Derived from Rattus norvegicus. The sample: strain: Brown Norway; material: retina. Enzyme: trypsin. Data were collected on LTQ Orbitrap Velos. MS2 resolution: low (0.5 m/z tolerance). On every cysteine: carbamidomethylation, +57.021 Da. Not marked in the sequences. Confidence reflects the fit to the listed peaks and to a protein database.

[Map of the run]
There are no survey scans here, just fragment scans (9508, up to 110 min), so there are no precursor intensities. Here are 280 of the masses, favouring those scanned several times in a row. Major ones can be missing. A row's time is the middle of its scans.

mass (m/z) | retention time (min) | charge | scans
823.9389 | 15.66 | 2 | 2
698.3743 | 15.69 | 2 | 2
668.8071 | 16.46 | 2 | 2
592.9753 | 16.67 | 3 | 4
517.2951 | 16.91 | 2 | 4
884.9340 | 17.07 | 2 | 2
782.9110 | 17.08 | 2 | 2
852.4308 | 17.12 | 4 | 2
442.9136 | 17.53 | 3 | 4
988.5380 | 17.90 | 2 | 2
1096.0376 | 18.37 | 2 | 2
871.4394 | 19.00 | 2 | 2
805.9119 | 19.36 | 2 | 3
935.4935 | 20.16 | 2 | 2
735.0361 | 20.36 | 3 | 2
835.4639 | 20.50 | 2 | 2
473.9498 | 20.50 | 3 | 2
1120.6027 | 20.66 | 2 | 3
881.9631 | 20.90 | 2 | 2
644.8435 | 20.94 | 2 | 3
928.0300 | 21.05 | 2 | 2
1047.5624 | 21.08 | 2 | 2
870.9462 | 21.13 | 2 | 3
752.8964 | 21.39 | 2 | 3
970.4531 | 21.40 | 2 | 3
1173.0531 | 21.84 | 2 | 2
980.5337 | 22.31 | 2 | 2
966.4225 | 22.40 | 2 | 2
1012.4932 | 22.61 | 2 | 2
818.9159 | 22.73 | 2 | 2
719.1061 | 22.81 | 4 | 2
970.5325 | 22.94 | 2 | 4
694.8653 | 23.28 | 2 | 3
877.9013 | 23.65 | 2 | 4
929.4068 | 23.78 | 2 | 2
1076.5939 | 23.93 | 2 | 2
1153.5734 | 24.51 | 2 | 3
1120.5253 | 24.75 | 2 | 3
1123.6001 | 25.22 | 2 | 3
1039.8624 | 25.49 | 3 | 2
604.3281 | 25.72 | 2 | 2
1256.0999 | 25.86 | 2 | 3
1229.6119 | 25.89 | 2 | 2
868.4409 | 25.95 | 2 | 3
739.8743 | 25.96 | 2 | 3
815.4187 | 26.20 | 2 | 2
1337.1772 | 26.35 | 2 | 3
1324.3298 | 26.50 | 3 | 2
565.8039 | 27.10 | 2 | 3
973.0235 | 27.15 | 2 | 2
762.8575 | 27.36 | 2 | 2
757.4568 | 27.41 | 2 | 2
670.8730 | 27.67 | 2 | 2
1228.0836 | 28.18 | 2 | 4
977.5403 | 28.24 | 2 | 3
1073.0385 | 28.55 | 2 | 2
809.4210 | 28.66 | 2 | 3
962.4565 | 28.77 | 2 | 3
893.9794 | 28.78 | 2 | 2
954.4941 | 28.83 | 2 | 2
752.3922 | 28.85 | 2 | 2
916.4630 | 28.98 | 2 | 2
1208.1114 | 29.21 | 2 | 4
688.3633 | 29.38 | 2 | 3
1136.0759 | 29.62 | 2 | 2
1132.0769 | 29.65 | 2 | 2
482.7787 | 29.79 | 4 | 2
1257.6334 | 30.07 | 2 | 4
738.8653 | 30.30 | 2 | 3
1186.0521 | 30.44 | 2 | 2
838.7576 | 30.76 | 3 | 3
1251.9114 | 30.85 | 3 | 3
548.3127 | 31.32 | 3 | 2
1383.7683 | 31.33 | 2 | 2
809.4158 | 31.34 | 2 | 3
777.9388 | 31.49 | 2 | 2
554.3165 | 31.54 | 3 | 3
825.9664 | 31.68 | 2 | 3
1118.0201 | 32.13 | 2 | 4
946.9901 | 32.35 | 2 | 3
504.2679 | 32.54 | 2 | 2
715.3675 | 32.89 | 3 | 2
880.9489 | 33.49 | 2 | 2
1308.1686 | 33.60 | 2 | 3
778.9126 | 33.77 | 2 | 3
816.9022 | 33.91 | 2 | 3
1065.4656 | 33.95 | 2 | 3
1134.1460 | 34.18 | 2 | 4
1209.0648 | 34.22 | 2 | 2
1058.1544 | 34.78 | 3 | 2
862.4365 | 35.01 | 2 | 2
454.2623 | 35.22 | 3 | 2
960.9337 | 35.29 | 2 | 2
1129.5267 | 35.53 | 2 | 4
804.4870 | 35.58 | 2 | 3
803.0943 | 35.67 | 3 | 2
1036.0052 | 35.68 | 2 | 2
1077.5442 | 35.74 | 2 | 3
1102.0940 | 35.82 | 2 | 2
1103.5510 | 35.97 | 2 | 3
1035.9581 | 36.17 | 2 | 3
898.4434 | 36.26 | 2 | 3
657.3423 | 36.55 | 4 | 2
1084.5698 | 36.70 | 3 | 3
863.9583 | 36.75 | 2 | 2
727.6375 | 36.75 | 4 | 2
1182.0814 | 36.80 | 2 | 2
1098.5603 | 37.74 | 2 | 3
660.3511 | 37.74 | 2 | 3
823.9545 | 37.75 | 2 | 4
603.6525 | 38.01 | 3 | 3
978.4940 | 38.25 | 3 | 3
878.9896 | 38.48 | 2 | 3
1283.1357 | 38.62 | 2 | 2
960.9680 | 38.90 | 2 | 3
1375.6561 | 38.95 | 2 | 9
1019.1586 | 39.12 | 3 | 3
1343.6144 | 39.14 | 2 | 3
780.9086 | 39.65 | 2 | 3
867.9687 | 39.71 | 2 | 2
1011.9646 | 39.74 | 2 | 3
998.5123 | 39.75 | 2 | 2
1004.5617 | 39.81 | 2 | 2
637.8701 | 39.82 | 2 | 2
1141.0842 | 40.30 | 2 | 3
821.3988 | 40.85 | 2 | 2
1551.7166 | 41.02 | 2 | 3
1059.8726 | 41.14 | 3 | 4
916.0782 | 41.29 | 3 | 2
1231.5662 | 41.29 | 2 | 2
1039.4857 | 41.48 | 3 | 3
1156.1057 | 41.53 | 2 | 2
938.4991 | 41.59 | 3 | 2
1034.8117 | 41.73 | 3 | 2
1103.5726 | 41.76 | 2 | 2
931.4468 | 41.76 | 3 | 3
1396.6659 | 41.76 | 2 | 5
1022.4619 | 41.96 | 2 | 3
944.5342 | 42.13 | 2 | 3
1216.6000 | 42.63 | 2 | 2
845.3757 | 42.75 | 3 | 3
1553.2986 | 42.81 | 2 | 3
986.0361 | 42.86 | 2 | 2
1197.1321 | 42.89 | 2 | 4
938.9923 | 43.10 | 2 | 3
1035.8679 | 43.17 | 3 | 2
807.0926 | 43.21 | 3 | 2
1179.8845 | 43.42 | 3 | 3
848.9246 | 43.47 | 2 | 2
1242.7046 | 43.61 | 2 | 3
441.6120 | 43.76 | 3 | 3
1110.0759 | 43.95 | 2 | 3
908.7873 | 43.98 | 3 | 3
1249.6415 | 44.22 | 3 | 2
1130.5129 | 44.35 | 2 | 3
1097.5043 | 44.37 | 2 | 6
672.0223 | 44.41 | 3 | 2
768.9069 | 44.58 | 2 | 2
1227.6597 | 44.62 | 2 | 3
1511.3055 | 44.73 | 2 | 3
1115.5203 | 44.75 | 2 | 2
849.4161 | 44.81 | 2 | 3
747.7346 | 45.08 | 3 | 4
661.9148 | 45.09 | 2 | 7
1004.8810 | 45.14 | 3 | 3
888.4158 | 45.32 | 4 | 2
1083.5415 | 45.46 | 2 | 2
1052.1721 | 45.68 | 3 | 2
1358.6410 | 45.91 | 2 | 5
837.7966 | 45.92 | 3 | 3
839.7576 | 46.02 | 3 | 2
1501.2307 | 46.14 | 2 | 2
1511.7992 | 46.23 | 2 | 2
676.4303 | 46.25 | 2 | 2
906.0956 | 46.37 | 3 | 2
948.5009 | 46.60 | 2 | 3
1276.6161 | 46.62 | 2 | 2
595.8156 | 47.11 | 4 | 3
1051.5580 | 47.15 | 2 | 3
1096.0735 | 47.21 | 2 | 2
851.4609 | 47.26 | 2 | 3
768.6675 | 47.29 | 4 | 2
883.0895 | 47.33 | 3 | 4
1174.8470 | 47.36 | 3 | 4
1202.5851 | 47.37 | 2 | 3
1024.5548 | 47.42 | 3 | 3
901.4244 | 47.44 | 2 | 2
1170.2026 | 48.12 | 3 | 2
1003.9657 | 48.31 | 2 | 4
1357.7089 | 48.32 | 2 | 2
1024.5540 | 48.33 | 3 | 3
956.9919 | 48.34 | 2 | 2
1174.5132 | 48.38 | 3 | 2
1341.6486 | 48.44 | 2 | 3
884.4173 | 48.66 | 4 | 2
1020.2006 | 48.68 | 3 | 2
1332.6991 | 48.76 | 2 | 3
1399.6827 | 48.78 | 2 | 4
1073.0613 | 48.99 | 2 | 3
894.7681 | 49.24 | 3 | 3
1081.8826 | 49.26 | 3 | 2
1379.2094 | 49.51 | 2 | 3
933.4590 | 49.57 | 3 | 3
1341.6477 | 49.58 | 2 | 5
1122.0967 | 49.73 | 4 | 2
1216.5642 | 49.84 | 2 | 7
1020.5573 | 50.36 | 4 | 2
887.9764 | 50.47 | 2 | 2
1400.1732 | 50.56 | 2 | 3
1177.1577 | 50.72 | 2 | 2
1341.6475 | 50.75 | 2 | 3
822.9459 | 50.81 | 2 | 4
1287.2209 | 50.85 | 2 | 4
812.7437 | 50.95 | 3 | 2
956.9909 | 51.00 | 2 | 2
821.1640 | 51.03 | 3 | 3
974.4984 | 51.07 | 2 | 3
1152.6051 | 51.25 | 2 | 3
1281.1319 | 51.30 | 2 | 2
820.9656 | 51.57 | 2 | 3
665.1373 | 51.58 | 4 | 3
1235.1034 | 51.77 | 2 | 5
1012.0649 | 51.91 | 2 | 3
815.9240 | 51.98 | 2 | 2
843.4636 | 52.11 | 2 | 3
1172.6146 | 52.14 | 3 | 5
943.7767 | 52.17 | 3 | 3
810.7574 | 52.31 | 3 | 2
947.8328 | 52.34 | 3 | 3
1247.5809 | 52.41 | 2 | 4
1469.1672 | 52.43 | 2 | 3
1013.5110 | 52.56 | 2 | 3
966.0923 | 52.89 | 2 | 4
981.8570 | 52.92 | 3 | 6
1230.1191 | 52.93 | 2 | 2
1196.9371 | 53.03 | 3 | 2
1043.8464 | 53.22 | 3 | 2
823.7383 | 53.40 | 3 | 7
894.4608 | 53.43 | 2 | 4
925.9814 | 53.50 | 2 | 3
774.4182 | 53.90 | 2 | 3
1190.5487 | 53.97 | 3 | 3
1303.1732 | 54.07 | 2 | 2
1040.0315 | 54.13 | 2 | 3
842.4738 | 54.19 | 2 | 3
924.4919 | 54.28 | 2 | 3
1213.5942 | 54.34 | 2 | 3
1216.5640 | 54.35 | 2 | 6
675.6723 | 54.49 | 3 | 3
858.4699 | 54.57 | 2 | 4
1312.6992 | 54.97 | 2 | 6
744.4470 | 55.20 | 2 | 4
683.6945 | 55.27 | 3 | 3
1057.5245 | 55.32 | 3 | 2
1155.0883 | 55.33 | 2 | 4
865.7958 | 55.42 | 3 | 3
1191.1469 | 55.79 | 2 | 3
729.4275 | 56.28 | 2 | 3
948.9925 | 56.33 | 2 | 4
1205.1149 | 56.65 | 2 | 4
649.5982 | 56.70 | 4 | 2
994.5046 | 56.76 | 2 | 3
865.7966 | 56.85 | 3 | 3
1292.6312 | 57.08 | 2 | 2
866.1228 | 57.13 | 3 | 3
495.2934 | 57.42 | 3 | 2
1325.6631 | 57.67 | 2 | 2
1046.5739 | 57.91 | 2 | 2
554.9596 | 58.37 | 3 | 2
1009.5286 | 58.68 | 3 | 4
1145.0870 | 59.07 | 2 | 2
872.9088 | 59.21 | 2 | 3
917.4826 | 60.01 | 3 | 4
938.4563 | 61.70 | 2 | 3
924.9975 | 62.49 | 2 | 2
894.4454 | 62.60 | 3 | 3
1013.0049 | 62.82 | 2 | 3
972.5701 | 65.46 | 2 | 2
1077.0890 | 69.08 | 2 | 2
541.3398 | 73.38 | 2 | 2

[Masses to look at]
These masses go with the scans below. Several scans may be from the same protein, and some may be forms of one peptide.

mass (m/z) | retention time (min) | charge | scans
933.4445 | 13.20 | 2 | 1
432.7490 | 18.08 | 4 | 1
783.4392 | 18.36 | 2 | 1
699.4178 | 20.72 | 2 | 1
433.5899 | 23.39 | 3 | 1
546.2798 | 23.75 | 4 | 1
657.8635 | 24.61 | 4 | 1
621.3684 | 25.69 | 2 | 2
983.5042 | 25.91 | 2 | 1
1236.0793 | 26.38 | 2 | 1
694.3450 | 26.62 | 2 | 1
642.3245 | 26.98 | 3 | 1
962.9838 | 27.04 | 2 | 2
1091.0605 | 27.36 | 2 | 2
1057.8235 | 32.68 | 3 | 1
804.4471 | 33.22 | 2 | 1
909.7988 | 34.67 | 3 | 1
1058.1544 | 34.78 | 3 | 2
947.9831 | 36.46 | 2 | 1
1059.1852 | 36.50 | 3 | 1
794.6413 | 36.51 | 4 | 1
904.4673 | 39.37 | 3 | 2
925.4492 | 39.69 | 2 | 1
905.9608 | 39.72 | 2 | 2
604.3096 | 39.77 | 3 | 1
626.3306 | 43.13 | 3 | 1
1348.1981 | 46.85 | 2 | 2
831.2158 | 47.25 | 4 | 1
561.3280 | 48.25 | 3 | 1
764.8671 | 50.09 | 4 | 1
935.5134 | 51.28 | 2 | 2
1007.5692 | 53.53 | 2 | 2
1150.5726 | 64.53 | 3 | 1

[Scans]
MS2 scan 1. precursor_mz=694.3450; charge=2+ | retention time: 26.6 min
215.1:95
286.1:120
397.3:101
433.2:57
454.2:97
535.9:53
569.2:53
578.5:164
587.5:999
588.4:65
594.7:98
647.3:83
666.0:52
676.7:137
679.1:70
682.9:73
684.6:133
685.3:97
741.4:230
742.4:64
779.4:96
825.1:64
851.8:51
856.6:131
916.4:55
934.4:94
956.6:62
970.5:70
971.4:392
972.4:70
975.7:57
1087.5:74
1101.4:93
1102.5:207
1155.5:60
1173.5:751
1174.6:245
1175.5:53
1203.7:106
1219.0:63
Ion assignments: 741.4 = y7; 856.6 = y8; 1173.5 = y11; 587.5 = y11++; 215.1 = b2; 647.3 = b6; 1155.5 = y11-H2O; 578.5 = y11-H2O++; 934.4 = b9-H2O; 685.3 = prec-H2O++; 742.4 = y7 M+1; 1174.6 = y11 M+1
Possible identities:
1. DVFGLDFGTTSTK (prob. 90%)

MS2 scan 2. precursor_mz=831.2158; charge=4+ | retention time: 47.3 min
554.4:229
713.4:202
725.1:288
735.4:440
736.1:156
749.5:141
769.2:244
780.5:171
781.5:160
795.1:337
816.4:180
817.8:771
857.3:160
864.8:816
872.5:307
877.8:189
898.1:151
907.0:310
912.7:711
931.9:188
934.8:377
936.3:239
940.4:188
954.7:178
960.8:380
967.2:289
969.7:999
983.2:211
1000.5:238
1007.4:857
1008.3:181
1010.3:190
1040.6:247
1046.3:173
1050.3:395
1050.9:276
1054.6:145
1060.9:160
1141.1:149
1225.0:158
Ion assignments: 872.5 = y8; 1000.5 = y9; 1010.3 = b21++; 1060.9 = b22++; 817.8 = b25+++; 912.7 = b28+++; 1050.3 = b32+++; 780.5 = b8 or b16++
Possible identities:
1. GILVGIKVDKGVVPLAGTDGETTTQGLDGLLER (prob. 90%)

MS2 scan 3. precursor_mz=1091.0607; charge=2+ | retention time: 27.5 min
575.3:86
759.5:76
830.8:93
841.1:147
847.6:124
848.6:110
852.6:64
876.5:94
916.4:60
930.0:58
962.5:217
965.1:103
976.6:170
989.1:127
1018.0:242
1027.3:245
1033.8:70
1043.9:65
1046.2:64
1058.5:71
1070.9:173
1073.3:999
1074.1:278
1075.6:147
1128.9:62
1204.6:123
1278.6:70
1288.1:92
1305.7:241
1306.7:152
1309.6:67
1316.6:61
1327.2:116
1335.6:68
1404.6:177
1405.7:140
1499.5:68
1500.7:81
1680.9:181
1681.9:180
Ion assignments: 847.6 = y9; 976.6 = y10; 1075.6 = y11; 1204.6 = y12; 1305.7 = y13; 1404.6 = y14; 1680.9 = y16; 841.1 = y16++; 962.5 = y19++; 876.5 = b8; 1058.5 = y11-NH3; 1500.7 = y15-NH3; 1316.6 = b12-H2O; 1306.7 = y13 M+1; 1405.7 = y14 M+1; 1681.9 = y16 M+1
Possible identities:
1. EKGADYLVTEVENGGSLGSKK (prob. 99%)

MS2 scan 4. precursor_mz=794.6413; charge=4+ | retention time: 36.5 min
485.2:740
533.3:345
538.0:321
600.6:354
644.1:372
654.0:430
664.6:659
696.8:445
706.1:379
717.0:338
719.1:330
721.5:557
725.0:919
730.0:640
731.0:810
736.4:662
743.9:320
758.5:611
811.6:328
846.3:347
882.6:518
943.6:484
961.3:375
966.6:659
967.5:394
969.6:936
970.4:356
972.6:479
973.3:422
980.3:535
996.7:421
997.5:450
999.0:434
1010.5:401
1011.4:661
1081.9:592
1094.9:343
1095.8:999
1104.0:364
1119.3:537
Ion assignments: 533.3 = y5; 969.6 = y9; 743.9 = y14++; 961.3 = y17++; 996.7 = y18++; 485.2 = b4; 758.5 = b6; 980.3 = b17++; 1104.0 = y20++ or b19++; 970.4 = y9 M+1
Possible identities:
1. FLSHCLLVTLACHHPGDFTPAMHASLDK (prob. 90%)

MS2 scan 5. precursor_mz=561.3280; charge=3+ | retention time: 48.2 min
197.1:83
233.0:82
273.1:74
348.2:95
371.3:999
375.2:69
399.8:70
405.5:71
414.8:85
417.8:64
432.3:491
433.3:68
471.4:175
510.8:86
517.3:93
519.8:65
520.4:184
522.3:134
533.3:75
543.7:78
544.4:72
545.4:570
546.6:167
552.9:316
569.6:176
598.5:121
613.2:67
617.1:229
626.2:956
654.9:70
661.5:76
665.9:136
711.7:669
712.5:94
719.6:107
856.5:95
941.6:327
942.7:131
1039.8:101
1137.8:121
Ion assignments: 375.2 = y3; 432.3 = y4; 545.4 = y5; 371.3 = y7++; 856.5 = y8; 711.7 = y13++; 941.6 = b8; 471.4 = b8++; 519.8 = b9++; 1137.8 = b10; 569.6 = b10++; 626.2 = b11++; 510.8 = b9-H2O++; 617.1 = b11-H2O++; 433.3 = y4 M+1; 546.6 = y5 M+1; 942.7 = b8 M+1
Possible identities:
1. LFTTHLLDPVLGSLR (prob. 99%)

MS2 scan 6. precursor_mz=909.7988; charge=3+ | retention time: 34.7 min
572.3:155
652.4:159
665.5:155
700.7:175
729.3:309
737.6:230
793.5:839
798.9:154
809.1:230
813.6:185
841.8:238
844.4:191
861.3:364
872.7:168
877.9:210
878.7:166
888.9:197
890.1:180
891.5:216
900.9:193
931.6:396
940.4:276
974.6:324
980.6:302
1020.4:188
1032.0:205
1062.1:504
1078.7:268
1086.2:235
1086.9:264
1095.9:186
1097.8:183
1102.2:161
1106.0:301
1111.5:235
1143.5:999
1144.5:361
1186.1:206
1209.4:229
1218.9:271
Ion assignments: 1143.5 = y10; 700.7 = b11++; 841.8 = b14++; 729.3 = y13++ or b12++; 1144.5 = y10 M+1
Possible identities:
1. LLIEM(ox)EQRLEQGQPIDDLM(ox)PAQK (prob. 60%)

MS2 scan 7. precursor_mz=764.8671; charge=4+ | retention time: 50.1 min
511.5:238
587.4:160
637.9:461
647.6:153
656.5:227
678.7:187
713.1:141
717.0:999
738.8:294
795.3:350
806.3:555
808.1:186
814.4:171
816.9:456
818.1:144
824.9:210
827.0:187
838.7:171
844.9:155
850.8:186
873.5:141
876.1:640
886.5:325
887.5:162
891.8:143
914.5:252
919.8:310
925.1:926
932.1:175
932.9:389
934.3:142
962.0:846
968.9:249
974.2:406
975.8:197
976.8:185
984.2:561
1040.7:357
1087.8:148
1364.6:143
Ion assignments: 873.5 = y7; 827.0 = y13++; 919.8 = y15++; 984.2 = y16++; 656.5 = y16+++; 1040.7 = y17++; 886.5 = y23+++; 925.1 = y24+++; 974.2 = y25+++; 814.4 = b8
Possible identities:
1. HFDADGNGYIEGKELENFFQELEKAR (prob. 90%)

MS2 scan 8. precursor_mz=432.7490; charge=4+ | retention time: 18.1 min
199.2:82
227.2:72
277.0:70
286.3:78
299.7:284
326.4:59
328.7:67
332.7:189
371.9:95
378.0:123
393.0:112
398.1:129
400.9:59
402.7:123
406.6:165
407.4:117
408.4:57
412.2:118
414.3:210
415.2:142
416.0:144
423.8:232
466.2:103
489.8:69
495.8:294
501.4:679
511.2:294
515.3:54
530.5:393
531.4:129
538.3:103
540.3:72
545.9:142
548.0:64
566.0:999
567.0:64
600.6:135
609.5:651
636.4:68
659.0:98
Ion assignments: 466.2 = y8++; 530.5 = y9++; 566.0 = y10++; 609.5 = y11++; 659.0 = y12++; 501.4 = y14+++; 227.2 = b2; 412.2 = b4; 511.2 = b5; 286.3 = y2-NH3; 414.3 = y3-NH3; 540.3 = b11-H2O++; 199.2 = a2
Possible identities:
1. LLGQVSAEDLAAEKKR (prob. 90%)

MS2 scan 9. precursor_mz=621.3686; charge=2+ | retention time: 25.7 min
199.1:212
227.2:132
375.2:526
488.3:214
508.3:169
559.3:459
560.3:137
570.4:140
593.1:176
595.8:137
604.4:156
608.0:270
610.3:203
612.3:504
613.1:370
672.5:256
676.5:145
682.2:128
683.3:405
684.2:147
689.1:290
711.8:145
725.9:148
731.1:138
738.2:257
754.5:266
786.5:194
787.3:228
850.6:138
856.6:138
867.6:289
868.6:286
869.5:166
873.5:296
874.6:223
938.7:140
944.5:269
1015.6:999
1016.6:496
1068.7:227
Ion assignments: 375.2 = y3; 488.3 = y4; 559.3 = y5; 672.5 = y6; 786.5 = y7; 873.5 = y8; 944.5 = y9; 1015.6 = y10; 508.3 = y10++; 227.2 = b2; 570.4 = b6; 683.3 = b7; 754.5 = b8; 867.6 = b9; 938.7 = b10; 850.6 = b9-NH3; 612.3 = prec-H2O++; 560.3 = y5 M+1; 684.2 = b7 M+1; 1016.6 = y10 M+1
Possible identities:
1. IIAASNIALAER (prob. 99%)

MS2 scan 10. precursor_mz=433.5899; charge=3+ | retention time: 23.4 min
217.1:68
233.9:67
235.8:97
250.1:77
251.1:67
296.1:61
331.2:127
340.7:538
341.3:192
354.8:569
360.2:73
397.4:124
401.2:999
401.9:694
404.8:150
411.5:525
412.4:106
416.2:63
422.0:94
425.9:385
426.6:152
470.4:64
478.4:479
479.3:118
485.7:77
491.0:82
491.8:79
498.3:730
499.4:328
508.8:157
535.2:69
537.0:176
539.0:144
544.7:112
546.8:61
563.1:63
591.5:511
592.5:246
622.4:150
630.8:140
Ion assignments: 331.2 = y3; 478.4 = y4; 591.5 = y5; 401.2 = y7++; 498.3 = b4; 354.8 = b6++; 411.5 = b7++; 563.1 = b10++; 479.3 = y4 M+1; 499.4 = b4 M+1; 592.5 = y5 M+1
Possible identities:
1. GRFHPLLFGVR (prob. 99%)

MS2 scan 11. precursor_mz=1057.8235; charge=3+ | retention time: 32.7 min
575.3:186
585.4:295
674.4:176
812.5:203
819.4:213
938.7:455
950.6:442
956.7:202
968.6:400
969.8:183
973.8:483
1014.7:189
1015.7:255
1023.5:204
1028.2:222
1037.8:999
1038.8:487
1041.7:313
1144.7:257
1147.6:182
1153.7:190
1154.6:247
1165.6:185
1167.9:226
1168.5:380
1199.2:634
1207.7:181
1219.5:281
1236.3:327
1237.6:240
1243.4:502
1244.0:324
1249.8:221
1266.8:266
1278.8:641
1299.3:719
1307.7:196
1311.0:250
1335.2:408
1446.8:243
Ion assignments: 575.3 = y5; 674.4 = y6; 950.6 = y8; 1037.8 = y9; 1165.6 = y10; 1307.7 = y12; 1207.7 = y24++; 1243.4 = y25++; 1278.8 = y26++; 968.6 = b21++; 1168.5 = b25++; 1249.8 = b26++; 1299.3 = b27++; 819.4 = y7-H2O; 1147.6 = y10-H2O; 1038.8 = y9 M+1
Possible identities:
1. AEMNGLAAQGKYEGSGDGGAAAQSLYVANHAY (prob. 90%)

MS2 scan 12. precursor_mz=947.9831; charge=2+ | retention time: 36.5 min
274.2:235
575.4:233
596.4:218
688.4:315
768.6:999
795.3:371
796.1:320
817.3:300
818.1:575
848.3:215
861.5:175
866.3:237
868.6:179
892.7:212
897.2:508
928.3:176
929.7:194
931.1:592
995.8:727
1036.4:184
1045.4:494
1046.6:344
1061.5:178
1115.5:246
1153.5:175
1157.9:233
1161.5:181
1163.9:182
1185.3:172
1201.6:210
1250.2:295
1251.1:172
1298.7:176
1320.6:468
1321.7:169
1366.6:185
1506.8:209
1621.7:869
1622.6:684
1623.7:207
Ion assignments: 274.2 = y2; 688.4 = y5; 1045.4 = y9; 1320.6 = y11; 768.6 = y14++; 818.1 = y15++; 1506.8 = b14; 1621.7 = b15; 1061.5 = b11-H2O; 575.4 = y4 or b6; 1321.7 = y11 M+1; 1622.6 = b15 M+1
Possible identities:
1. LFVSGACDASAKLWDVR (prob. 99%)

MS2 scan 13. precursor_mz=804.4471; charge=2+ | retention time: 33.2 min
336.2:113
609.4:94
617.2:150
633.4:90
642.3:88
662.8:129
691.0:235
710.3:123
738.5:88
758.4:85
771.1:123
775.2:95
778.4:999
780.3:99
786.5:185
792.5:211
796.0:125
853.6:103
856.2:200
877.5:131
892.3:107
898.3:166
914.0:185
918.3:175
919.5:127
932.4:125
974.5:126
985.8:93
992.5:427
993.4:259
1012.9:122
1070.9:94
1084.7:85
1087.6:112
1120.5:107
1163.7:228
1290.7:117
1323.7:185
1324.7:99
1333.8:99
Ion assignments: 877.5 = y7; 992.5 = y8; 1120.5 = y9; 691.0 = y11++; 974.5 = b8; 1087.6 = b9; 1333.8 = b11; 993.4 = y8 M+1
Possible identities:
1. NIFLKDQDIFVQK (prob. 99%)

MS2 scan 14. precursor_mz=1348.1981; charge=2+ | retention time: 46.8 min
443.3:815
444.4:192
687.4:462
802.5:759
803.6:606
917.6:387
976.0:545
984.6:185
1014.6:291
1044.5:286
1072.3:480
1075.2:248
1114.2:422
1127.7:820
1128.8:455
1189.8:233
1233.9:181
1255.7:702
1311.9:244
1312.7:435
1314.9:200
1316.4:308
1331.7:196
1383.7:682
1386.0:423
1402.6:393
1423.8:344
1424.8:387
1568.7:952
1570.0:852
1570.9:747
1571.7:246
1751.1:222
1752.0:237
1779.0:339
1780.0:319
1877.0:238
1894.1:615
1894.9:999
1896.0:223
Ion assignments: 443.3 = y4; 687.4 = y6; 802.5 = y7; 917.6 = y8; 1127.7 = y10; 1312.7 = y12; 1570.0 = y14; 1114.2 = y19++; 1383.7 = b11; 1568.7 = b13; 1779.0 = b15; 1894.1 = b16; 1877.0 = b16-NH3; 1751.1 = a15; 1255.7 = y11 or b10; 444.4 = y4 M+1; 1128.8 = y10 M+1; 1570.9 = y14 M+1; 1780.0 = b15 M+1
Possible identities:
1. LLIEMEQRLEQGQPIDDLMPAQK (prob. 90%)

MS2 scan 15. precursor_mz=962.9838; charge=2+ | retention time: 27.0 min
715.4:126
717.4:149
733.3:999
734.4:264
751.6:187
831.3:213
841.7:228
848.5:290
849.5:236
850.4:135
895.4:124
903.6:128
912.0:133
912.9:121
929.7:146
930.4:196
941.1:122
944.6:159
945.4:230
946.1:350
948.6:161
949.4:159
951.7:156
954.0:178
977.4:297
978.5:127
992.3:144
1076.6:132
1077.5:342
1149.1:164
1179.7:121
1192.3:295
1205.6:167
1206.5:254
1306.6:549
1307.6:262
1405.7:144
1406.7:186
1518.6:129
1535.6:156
Ion assignments: 733.3 = y8; 848.5 = y9; 977.4 = y10; 1076.6 = y11; 1205.6 = y12; 1306.6 = y13; 1405.7 = y14; 1518.6 = y15; 841.7 = y16++; 948.6 = b9; 1077.5 = b10; 1192.3 = b11; 715.4 = y8-H2O; 831.3 = b8-H2O; 930.4 = b9-H2O; 954.0 = prec-H2O++; 734.4 = y8 M+1; 978.5 = y10 M+1; 1307.6 = y13 M+1
Possible identities:
1. GADYLVTEVEN(deam)GGSLGSKK (prob. 95%)

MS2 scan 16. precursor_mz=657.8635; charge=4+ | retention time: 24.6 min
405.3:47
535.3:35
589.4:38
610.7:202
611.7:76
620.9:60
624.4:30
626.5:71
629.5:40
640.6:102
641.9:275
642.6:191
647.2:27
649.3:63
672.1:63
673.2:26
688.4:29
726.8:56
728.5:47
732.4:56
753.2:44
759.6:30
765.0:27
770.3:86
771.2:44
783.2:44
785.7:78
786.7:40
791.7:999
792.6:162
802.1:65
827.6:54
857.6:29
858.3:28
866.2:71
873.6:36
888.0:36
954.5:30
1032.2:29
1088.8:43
Ion assignments: 626.5 = y5; 672.1 = y11++; 728.5 = y12++; 802.1 = y13++; 866.2 = y14++; 1032.2 = y17++; 1088.8 = y18++; 791.7 = y20+++
Possible identities:
1. AGKPVICATQM(ox)LESMIKKPRPTR (prob. 85%)
2. AGKPVICATQMLESM(ox)IKKPRPTR (prob. 10%)
Positional isomers that this scan does not fully resolve.

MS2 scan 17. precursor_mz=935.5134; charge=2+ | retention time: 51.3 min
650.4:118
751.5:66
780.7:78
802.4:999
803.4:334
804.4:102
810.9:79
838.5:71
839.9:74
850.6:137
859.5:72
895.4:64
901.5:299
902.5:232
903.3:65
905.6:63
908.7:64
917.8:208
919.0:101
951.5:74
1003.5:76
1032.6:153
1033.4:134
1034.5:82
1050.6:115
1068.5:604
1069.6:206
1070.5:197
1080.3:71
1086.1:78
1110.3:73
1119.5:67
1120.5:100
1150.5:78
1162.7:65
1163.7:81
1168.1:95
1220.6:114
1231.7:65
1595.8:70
Ion assignments: 802.4 = y8; 901.5 = y9; 1032.6 = y10; 1119.5 = y11; 1220.6 = y12; 850.6 = y17++; 650.4 = b7; 751.5 = b8; 838.5 = b9; 1068.5 = b11; 951.5 = b10-H2O; 1050.6 = b11-H2O; 803.4 = y8 M+1; 1069.6 = b11 M+1
Possible identities:
1. GLPVALVTSMVPSDLSGAR (prob. 90%)

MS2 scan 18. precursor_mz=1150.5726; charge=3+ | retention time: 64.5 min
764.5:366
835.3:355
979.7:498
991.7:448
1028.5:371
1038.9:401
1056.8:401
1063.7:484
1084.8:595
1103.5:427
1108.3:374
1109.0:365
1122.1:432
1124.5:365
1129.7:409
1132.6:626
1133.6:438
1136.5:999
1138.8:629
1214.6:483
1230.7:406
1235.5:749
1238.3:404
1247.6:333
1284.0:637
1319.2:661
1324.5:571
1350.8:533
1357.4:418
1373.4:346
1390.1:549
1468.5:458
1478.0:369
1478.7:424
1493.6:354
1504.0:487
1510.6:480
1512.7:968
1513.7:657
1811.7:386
Ion assignments: 764.5 = y8; 991.7 = y10; 1235.5 = y12; 1350.8 = y13; 1478.7 = y14; 1811.7 = y16; 1084.8 = y19++; 1214.6 = y22++; 1390.1 = y25++; 1468.5 = y27++; 979.7 = y27+++; 1512.7 = y28++; 1510.6 = b15; 1108.3 = b20++
Possible identities:
1. EALLSSAVDHGSDEVKFWQDLMNIAGTTLSSK (prob. 90%)

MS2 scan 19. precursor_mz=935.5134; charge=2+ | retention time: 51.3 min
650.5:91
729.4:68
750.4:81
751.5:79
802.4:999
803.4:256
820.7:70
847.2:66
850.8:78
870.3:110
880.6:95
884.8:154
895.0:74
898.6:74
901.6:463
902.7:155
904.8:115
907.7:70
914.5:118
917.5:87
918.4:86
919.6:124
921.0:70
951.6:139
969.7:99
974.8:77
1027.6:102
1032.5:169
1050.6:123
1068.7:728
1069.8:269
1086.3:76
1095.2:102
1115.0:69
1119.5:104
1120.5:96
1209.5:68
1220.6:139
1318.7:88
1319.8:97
The same precursor as scan 17 and at about the same time. Recurring here: that scan's b8, b11, y8, y9, y10, y11, y12 and y17++.
Ion assignments: 802.4 = y8; 901.6 = y9; 1032.5 = y10; 1119.5 = y11; 1220.6 = y12; 1319.8 = y13; 850.8 = y17++; 650.5 = b7; 751.5 = b8; 969.7 = b10; 1068.7 = b11; 820.7 = b9-H2O; 951.6 = b10-H2O; 1050.6 = b11-H2O; 803.4 = y8 M+1; 902.7 = y9 M+1; 1069.8 = b11 M+1
Possible identities:
1. GLPVALVTSMVPSDLSGAR (prob. 90%)

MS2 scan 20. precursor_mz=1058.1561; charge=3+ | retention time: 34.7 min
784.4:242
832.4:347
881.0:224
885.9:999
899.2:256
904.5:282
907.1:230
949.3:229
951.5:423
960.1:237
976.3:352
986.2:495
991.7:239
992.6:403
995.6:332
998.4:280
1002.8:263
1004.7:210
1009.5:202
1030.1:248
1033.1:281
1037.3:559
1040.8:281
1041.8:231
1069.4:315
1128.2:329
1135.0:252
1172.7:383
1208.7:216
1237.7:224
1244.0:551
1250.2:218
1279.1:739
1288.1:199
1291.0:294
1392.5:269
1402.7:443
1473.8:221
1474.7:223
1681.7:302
Ion assignments: 1037.3 = y9; 1237.7 = y11; 1244.0 = y25++; 1279.1 = y26++; 991.7 = y30+++; 1250.2 = b26++; 1392.5 = b29++; 1135.0 = y23-H2O++; 1402.7 = b14-H2O
Possible identities:
1. AEMNGLAAQGKYEGSGDGGAAAQ(deam)SLYVANHAY (prob. 25%)
2. AEMNGLAAQ(deam)GKYEGSGDGGAAAQSLYVANHAY (prob. 15%)
3. AEMN(deam)GLAAQGKYEGSGDGGAAAQSLYVANHAY (prob. 5%)
Positional isomers that this scan does not fully resolve.

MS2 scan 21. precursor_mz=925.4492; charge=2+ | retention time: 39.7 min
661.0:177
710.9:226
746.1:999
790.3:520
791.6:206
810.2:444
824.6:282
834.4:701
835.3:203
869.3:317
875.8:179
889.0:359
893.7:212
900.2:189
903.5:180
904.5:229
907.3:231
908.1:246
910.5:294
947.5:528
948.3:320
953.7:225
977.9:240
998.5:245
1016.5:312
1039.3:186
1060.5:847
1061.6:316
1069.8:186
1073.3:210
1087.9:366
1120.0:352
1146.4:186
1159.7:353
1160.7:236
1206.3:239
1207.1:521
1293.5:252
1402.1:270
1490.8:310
Ion assignments: 834.4 = y8; 947.5 = y9; 1060.5 = y10; 1159.7 = y11; 1490.8 = y14; 746.1 = y14++; 790.3 = b7; 903.5 = b8; 1016.5 = b9; 998.5 = b9-H2O; 835.3 = y8 M+1; 1061.6 = y10 M+1; 1160.7 = y11 M+1
Possible identities:
1. TEEPSFVLLDTDAAGER (prob. 90%)

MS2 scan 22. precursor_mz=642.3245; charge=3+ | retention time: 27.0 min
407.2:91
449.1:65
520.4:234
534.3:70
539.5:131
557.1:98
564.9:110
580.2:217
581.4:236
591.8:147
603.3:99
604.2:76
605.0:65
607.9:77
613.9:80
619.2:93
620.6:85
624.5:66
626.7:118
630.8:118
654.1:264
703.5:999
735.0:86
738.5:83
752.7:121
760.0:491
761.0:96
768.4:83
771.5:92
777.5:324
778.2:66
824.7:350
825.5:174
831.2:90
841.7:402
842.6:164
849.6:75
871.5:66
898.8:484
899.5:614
Ion assignments: 603.3 = y12++; 703.5 = y14++; 760.0 = y15++; 841.7 = y16++; 898.8 = y17++; 407.2 = b4; 520.4 = b5; 849.6 = b8; 539.5 = b10++; 619.2 = b6 or y6; 654.1 = y13++ or b13++
Possible identities:
1. GADYLVTEVEN(deam)GGSLGSKK (prob. 60%)

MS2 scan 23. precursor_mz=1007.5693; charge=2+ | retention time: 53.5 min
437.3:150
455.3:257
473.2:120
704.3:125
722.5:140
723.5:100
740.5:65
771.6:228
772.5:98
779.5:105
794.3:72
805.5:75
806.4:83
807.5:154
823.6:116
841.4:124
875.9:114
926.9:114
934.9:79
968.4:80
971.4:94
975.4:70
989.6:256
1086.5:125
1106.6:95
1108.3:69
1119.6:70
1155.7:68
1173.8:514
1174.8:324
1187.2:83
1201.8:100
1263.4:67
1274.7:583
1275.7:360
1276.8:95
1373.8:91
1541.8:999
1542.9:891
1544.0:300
Ion assignments: 1173.8 = y11; 1274.7 = y12; 1373.8 = y13; 1541.8 = y15; 771.6 = y15++; 473.2 = b6; 740.5 = b9; 841.4 = b10; 1155.7 = y11-H2O; 722.5 = b9-H2O; 455.3 = y4-NH3 or b6-H2O; 1174.8 = y11 M+1; 1275.7 = y12 M+1; 1542.9 = y15 M+1
Possible identities:
1. AAGTTAPAVTPAADALYVLLK (prob. 90%)

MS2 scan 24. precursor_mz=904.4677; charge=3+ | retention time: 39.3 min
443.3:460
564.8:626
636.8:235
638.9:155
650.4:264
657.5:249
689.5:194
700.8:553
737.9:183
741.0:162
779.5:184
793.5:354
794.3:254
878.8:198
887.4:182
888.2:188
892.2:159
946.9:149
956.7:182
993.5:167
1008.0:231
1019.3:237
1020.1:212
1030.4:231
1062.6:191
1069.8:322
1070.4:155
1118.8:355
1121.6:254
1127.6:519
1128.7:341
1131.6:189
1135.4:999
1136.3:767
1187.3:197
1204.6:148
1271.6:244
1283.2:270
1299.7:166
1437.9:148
Ion assignments: 443.3 = y4; 1030.4 = y9; 1127.6 = y10; 1299.7 = y22++; 1271.6 = b10; 700.8 = b11++; 1069.8 = b18++; 1135.4 = b19++; 1283.2 = b22++; 1128.7 = y10 M+1
Possible identities:
1. LLIEM(ox)EQRLEQGQPIDDLMPAQK (prob. 90%)

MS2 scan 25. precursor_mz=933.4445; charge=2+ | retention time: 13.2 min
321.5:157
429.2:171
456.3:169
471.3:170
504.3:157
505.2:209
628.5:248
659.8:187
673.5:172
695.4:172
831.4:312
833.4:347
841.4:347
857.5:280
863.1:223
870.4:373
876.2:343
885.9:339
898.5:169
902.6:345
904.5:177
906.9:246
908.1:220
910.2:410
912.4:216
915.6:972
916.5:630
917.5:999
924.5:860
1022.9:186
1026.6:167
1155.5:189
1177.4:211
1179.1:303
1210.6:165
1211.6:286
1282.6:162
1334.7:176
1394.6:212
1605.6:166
Ion assignments: 915.6 = y7; 1210.6 = y10; 1394.6 = y12; 898.5 = y7-NH3; 833.4 = b8-NH3; 628.5 = a6; 695.4 = y5 or b7-H2O; 924.5 = prec-H2O++; 916.5 = y7 M+1
Possible identities:
1. VSRELAGHTGYLSCCR (prob. 90%)

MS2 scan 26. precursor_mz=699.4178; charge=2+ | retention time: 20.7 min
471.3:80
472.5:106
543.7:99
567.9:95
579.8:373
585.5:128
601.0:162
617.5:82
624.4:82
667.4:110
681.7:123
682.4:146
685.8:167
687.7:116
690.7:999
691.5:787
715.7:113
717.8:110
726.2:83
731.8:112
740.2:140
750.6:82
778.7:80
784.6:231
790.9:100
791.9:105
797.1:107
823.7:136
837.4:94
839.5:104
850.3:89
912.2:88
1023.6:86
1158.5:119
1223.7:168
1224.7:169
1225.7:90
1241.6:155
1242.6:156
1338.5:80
Ion assignments: 1241.6 = y12; 839.5 = b8; 1023.6 = b10; 1223.7 = b12; 471.3 = y4-NH3; 1224.7 = y12-NH3; 690.7 = prec-H2O++; 1225.7 = y12-NH3 M+1
Possible identities:
1. RIIAASNIALAER (prob. 99%)

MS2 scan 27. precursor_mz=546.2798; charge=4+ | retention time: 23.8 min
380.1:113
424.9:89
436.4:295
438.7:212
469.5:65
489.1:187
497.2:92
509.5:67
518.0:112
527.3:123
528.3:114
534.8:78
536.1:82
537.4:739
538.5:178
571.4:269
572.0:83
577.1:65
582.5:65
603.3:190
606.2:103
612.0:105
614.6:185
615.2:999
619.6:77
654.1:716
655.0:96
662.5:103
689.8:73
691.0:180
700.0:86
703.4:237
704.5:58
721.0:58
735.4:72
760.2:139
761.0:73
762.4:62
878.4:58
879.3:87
Ion assignments: 619.6 = y6; 424.9 = y9++; 654.1 = y13++; 436.4 = y13+++; 703.4 = y14++; 469.5 = y14+++; 438.7 = b8++; 489.1 = y10++ or b9++; 603.3 = y12++ or b11++; 760.2 = y15++ or b7-NH3
Possible identities:
1. EKGADYLVTEVEN(deam)GGSLGSKK (prob. 75%)

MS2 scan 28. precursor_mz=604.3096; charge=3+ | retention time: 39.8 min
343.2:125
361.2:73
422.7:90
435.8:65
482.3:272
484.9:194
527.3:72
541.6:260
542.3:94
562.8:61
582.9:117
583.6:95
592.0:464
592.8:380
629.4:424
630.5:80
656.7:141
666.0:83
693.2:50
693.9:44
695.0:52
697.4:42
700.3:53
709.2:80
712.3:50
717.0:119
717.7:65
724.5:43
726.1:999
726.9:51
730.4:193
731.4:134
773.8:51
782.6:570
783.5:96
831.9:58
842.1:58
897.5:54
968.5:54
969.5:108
Ion assignments: 482.3 = y4; 629.4 = y5; 730.4 = y6; 422.7 = y7++; 726.1 = y12++; 782.6 = y13++; 361.2 = b3; 897.5 = b7; 968.5 = b8; 484.9 = b8++; 541.6 = b9++; 592.0 = b10++; 709.2 = b12++; 712.3 = y6-H2O; 717.0 = y12-H2O++; 343.2 = b3-H2O; 582.9 = b10-H2O++; 630.5 = y5 M+1
Possible identities:
1. CSLPRPWALTFSYGR (prob. 99%)

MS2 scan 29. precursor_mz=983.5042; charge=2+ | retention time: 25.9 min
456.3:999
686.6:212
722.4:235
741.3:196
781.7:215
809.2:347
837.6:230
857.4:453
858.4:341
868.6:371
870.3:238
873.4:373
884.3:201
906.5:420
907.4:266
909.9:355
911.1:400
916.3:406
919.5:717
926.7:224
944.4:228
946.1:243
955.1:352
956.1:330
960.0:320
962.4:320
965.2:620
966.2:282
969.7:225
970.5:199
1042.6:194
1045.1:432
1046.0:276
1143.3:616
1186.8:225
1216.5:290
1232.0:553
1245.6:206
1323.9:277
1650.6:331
Ion assignments: 722.4 = y6; 1216.5 = y10; 781.7 = y13++; 909.9 = y15++; 906.5 = b7; 1042.6 = y9-H2O; 907.4 = b7 M+1
Possible identities:
1. FQESEERPKLFEELGK (prob. 90%)

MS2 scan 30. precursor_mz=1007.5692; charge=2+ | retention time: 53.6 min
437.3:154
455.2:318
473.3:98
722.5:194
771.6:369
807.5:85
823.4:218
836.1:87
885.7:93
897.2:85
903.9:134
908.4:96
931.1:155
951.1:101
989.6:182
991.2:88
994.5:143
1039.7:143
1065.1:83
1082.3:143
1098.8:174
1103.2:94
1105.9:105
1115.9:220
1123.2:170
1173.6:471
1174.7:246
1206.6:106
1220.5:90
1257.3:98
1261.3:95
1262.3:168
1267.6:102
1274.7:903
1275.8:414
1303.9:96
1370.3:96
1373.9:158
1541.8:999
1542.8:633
The same precursor as scan 23 and at about the same time. The peaks in common include scan 23's b6, y11, y12, y13, y15 and y15++.
Ion assignments: 1173.6 = y11; 1274.7 = y12; 1373.9 = y13; 1541.8 = y15; 771.6 = y15++; 908.4 = y18++; 473.3 = b6; 455.2 = b6-H2O; 722.5 = b9-H2O; 823.4 = b10-H2O; 1174.7 = y11 M+1; 1275.8 = y12 M+1
Possible identities:
1. AAGTTAPAVTPAADALYVLLK (prob. 90%)

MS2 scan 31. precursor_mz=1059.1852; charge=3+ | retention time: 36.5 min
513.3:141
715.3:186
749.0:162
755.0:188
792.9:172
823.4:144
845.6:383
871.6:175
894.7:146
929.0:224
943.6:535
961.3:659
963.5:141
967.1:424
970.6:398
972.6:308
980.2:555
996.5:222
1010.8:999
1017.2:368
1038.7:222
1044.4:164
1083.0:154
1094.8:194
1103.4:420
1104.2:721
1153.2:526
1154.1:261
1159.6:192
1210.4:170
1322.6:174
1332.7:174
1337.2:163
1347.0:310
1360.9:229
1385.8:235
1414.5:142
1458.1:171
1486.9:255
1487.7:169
Same neutral mass as scan 4, at another charge and at about the same time. Recurring here: that scan's b17++, y17++ and y18++.
Ion assignments: 1332.7 = y12; 1486.9 = y14; 961.3 = y17++; 996.5 = y18++; 1103.4 = y20++; 943.6 = y25+++; 871.6 = b7; 970.6 = b8; 845.6 = b14++; 980.2 = b17++; 1322.6 = b23++; 1010.8 = b27+++; 1094.8 = y20-H2O++; 1337.2 = y24-H2O++; 972.6 = b26+++ or y26+++; 1458.1 = b26++ or y26++; 1487.7 = y14 M+1
Possible identities:
1. FLSHCLLVTLACHHPGDFTPAMHASLDK (prob. 90%)

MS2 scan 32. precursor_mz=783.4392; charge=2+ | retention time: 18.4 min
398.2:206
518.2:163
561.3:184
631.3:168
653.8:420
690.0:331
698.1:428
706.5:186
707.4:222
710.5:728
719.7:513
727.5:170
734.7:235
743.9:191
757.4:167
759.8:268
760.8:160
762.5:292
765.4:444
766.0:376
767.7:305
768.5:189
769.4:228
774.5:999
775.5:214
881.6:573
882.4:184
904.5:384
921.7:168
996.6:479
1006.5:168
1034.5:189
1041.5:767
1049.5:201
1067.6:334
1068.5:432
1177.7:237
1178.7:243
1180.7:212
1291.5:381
Ion assignments: 518.2 = y4; 631.3 = y5; 881.6 = y7; 996.6 = y8; 1067.6 = y9; 1180.7 = y10; 1177.7 = b11; 1291.5 = b12; 710.5 = b13++; 774.5 = prec-H2O++; 882.4 = y7 M+1
Possible identities:
1. LGSQLADLHLENKK (prob. 99%)

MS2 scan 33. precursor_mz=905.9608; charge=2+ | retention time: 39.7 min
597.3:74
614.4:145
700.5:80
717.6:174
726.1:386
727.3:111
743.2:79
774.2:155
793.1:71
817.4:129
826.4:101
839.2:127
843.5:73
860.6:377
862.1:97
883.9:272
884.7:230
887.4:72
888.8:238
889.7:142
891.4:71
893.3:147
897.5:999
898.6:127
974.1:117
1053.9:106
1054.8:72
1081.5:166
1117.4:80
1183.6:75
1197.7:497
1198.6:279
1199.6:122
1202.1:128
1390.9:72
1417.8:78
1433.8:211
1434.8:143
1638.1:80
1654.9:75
Ion assignments: 843.5 = y7; 1197.7 = y10; 726.1 = y12++; 614.4 = b5; 1081.5 = b9; 1433.8 = y12-NH3; 597.3 = b5-NH3; 826.4 = y7-NH3 or y14++; 1198.6 = y10 M+1; 1434.8 = y12-NH3 M+1
Possible identities:
1. CSLPRPWALTFSYGR (prob. 90%)

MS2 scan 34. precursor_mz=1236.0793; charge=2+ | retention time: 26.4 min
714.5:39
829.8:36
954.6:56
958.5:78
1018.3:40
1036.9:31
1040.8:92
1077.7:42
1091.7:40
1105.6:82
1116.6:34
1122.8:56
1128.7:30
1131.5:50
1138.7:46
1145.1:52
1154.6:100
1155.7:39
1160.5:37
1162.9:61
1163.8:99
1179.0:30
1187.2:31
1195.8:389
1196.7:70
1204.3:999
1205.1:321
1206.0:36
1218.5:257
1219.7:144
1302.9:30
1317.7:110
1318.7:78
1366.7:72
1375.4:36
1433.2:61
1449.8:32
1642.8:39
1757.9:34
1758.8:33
Ion assignments: 954.6 = y8; 1154.6 = y10; 1366.7 = y12; 1642.8 = y14; 1757.9 = y15; 714.5 = b6; 958.5 = b8; 1105.6 = b9; 1317.7 = b11; 1077.7 = a9; 1155.7 = y10 M+1; 1318.7 = b11 M+1; 1758.8 = y15 M+1
Possible identities:
1. LRFPAEDEFPDLSSHNNHM(ox)AK (prob. 90%)

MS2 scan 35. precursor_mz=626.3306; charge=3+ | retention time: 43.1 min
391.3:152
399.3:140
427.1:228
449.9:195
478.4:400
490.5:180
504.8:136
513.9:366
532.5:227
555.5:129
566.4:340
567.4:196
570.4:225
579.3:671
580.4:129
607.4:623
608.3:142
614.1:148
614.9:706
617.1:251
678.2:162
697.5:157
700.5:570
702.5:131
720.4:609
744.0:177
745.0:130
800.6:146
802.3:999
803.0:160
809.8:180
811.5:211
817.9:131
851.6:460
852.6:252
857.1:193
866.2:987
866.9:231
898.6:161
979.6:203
Ion assignments: 391.3 = y3; 478.4 = y4; 607.4 = y5; 720.4 = y6; 851.6 = y7; 979.6 = y8; 490.5 = y8++; 566.4 = b6; 399.3 = b8++; 898.6 = b9; 449.9 = b9++; 513.9 = b10++; 579.3 = b11++; 700.5 = b13++; 744.0 = b14++; 809.8 = b15++; 866.2 = b16++; 504.8 = b10-H2O++; 570.4 = b11-H2O++; 800.6 = b15-H2O++; 857.1 = b16-H2O++; 608.3 = y5 M+1; 852.6 = y7 M+1
Possible identities:
1. AGKPVICATQMLESMIK (prob. 99%)

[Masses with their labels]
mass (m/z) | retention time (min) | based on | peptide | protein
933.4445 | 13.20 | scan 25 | VSRELAGHTGYLSCCR | Gnb1
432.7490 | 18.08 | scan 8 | LLGQVSAEDLAAEKKR | a variant or close relative of Blvra
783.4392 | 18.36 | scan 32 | LGSQLADLHLENKK | Fn3krp
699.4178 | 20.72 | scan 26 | RIIAASNIALAER | Impa1
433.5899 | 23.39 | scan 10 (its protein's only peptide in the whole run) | GRFHPLLFGVR | Rtbdn (rests on one peptide)
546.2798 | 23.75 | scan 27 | EKGADYLVTEVEN(deam)GGSLGSKK (uncertain) | Pkm, if the peptide is right
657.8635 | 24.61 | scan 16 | AGKPVICATQM(ox)LESMIKKPRPTR (site uncertain) | Pkm
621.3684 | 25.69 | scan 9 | IIAASNIALAER | Impa1
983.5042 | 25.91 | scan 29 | FQESEERPKLFEELGK | Hspa4
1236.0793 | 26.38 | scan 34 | LRFPAEDEFPDLSSHNNHM(ox)AK | Ckb
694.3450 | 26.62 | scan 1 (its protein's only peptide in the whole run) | DVFGLDFGTTSTK | Lztr1 (rests on one peptide)
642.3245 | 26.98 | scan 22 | GADYLVTEVEN(deam)GGSLGSKK (uncertain) | Pkm, if the peptide is right
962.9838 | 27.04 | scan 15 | GADYLVTEVEN(deam)GGSLGSKK | Pkm
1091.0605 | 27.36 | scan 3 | EKGADYLVTEVENGGSLGSKK | Pkm
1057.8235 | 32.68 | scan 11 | AEMNGLAAQGKYEGSGDGGAAAQSLYVANHAY | Aldoc
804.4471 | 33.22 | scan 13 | NIFLKDQDIFVQK | Blvra
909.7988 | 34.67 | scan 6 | LLIEM(ox)EQRLEQGQPIDDLM(ox)PAQK (uncertain) | Ckb, if the peptide is right
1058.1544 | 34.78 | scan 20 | AEMNGLAAQGKYEGSGDGGAAAQ(deam)SLYVANHAY (only a guess) | Aldoc, if the peptide is right
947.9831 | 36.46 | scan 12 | LFVSGACDASAKLWDVR | Gnb1
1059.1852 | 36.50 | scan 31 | FLSHCLLVTLACHHPGDFTPAMHASLDK | Hba1 (or a close relative)
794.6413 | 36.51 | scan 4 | FLSHCLLVTLACHHPGDFTPAMHASLDK | Hba1 (or a close relative)
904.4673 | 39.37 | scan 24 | LLIEM(ox)EQRLEQGQPIDDLMPAQK | Ckb
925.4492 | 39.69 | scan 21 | TEEPSFVLLDTDAAGER | Gucy2e
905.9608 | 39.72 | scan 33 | CSLPRPWALTFSYGR | Aldoc
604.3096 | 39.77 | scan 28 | CSLPRPWALTFSYGR | Aldoc
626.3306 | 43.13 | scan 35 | AGKPVICATQMLESMIK | Pkm
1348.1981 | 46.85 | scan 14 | LLIEMEQRLEQGQPIDDLMPAQK | Ckb
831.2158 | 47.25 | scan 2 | GILVGIKVDKGVVPLAGTDGETTTQGLDGLLER | Aldoc
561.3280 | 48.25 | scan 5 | LFTTHLLDPVLGSLR | Gucy2e
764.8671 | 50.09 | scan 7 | HFDADGNGYIEGKELENFFQELEKAR | Calb2
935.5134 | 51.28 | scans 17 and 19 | GLPVALVTSMVPSDLSGAR | Gucy2e
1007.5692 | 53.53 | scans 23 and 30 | AAGTTAPAVTPAADALYVLLK | Gucy2e
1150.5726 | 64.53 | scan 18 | EALLSSAVDHGSDEVKFWQDLMNIAGTTLSSK | Cct2

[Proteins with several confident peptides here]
- Scans 2, 11, 28 and 33: 3 peptides of Fructose-bisphosphate aldolase C (Aldoc, P09117). These scans cover residues 102-134, 290-304 and 332-363 of its 363 residues. Scan 20 may belong here too.
- Scans 3, 15, 16 and 35: 4 peptides of Pyruvate kinase PKM (Pkm, P11980). These scans cover residues 187-207 and 320-342 of its 531 residues. Scans 22 and 27 may belong here too.
- Scans 5, 17, 19, 21, 23 and 30: 4 peptides of Retinal guanylyl cyclase 1 (Gucy2e, P51840). These scans cover residues 160-180, 212-230 and 400-431 of its 1108 residues.
- Scans 8 and 13: 2 peptides of Biliverdin reductase A (Blvra, P46844) or of its close relatives.
- Scans 9 and 26: 2 peptides of Inositol monophosphatase 1 (Impa1, P97697). These scans cover residues 249-261 of its 277 residues.
- Scans 12 and 25: 2 peptides of Guanine nucleotide-binding protein G(I)/G(S)/G(T) subunit beta-1 (Gnb1, P54311). These scans cover residues 135-150 and 198-214 of its 340 residues.
- Scans 14, 24 and 34: 2 peptides of Creatine kinase B-type (Ckb, P07335). These scans cover residues 12-32 and 359-381 of its 381 residues. Scan 6 may belong here too.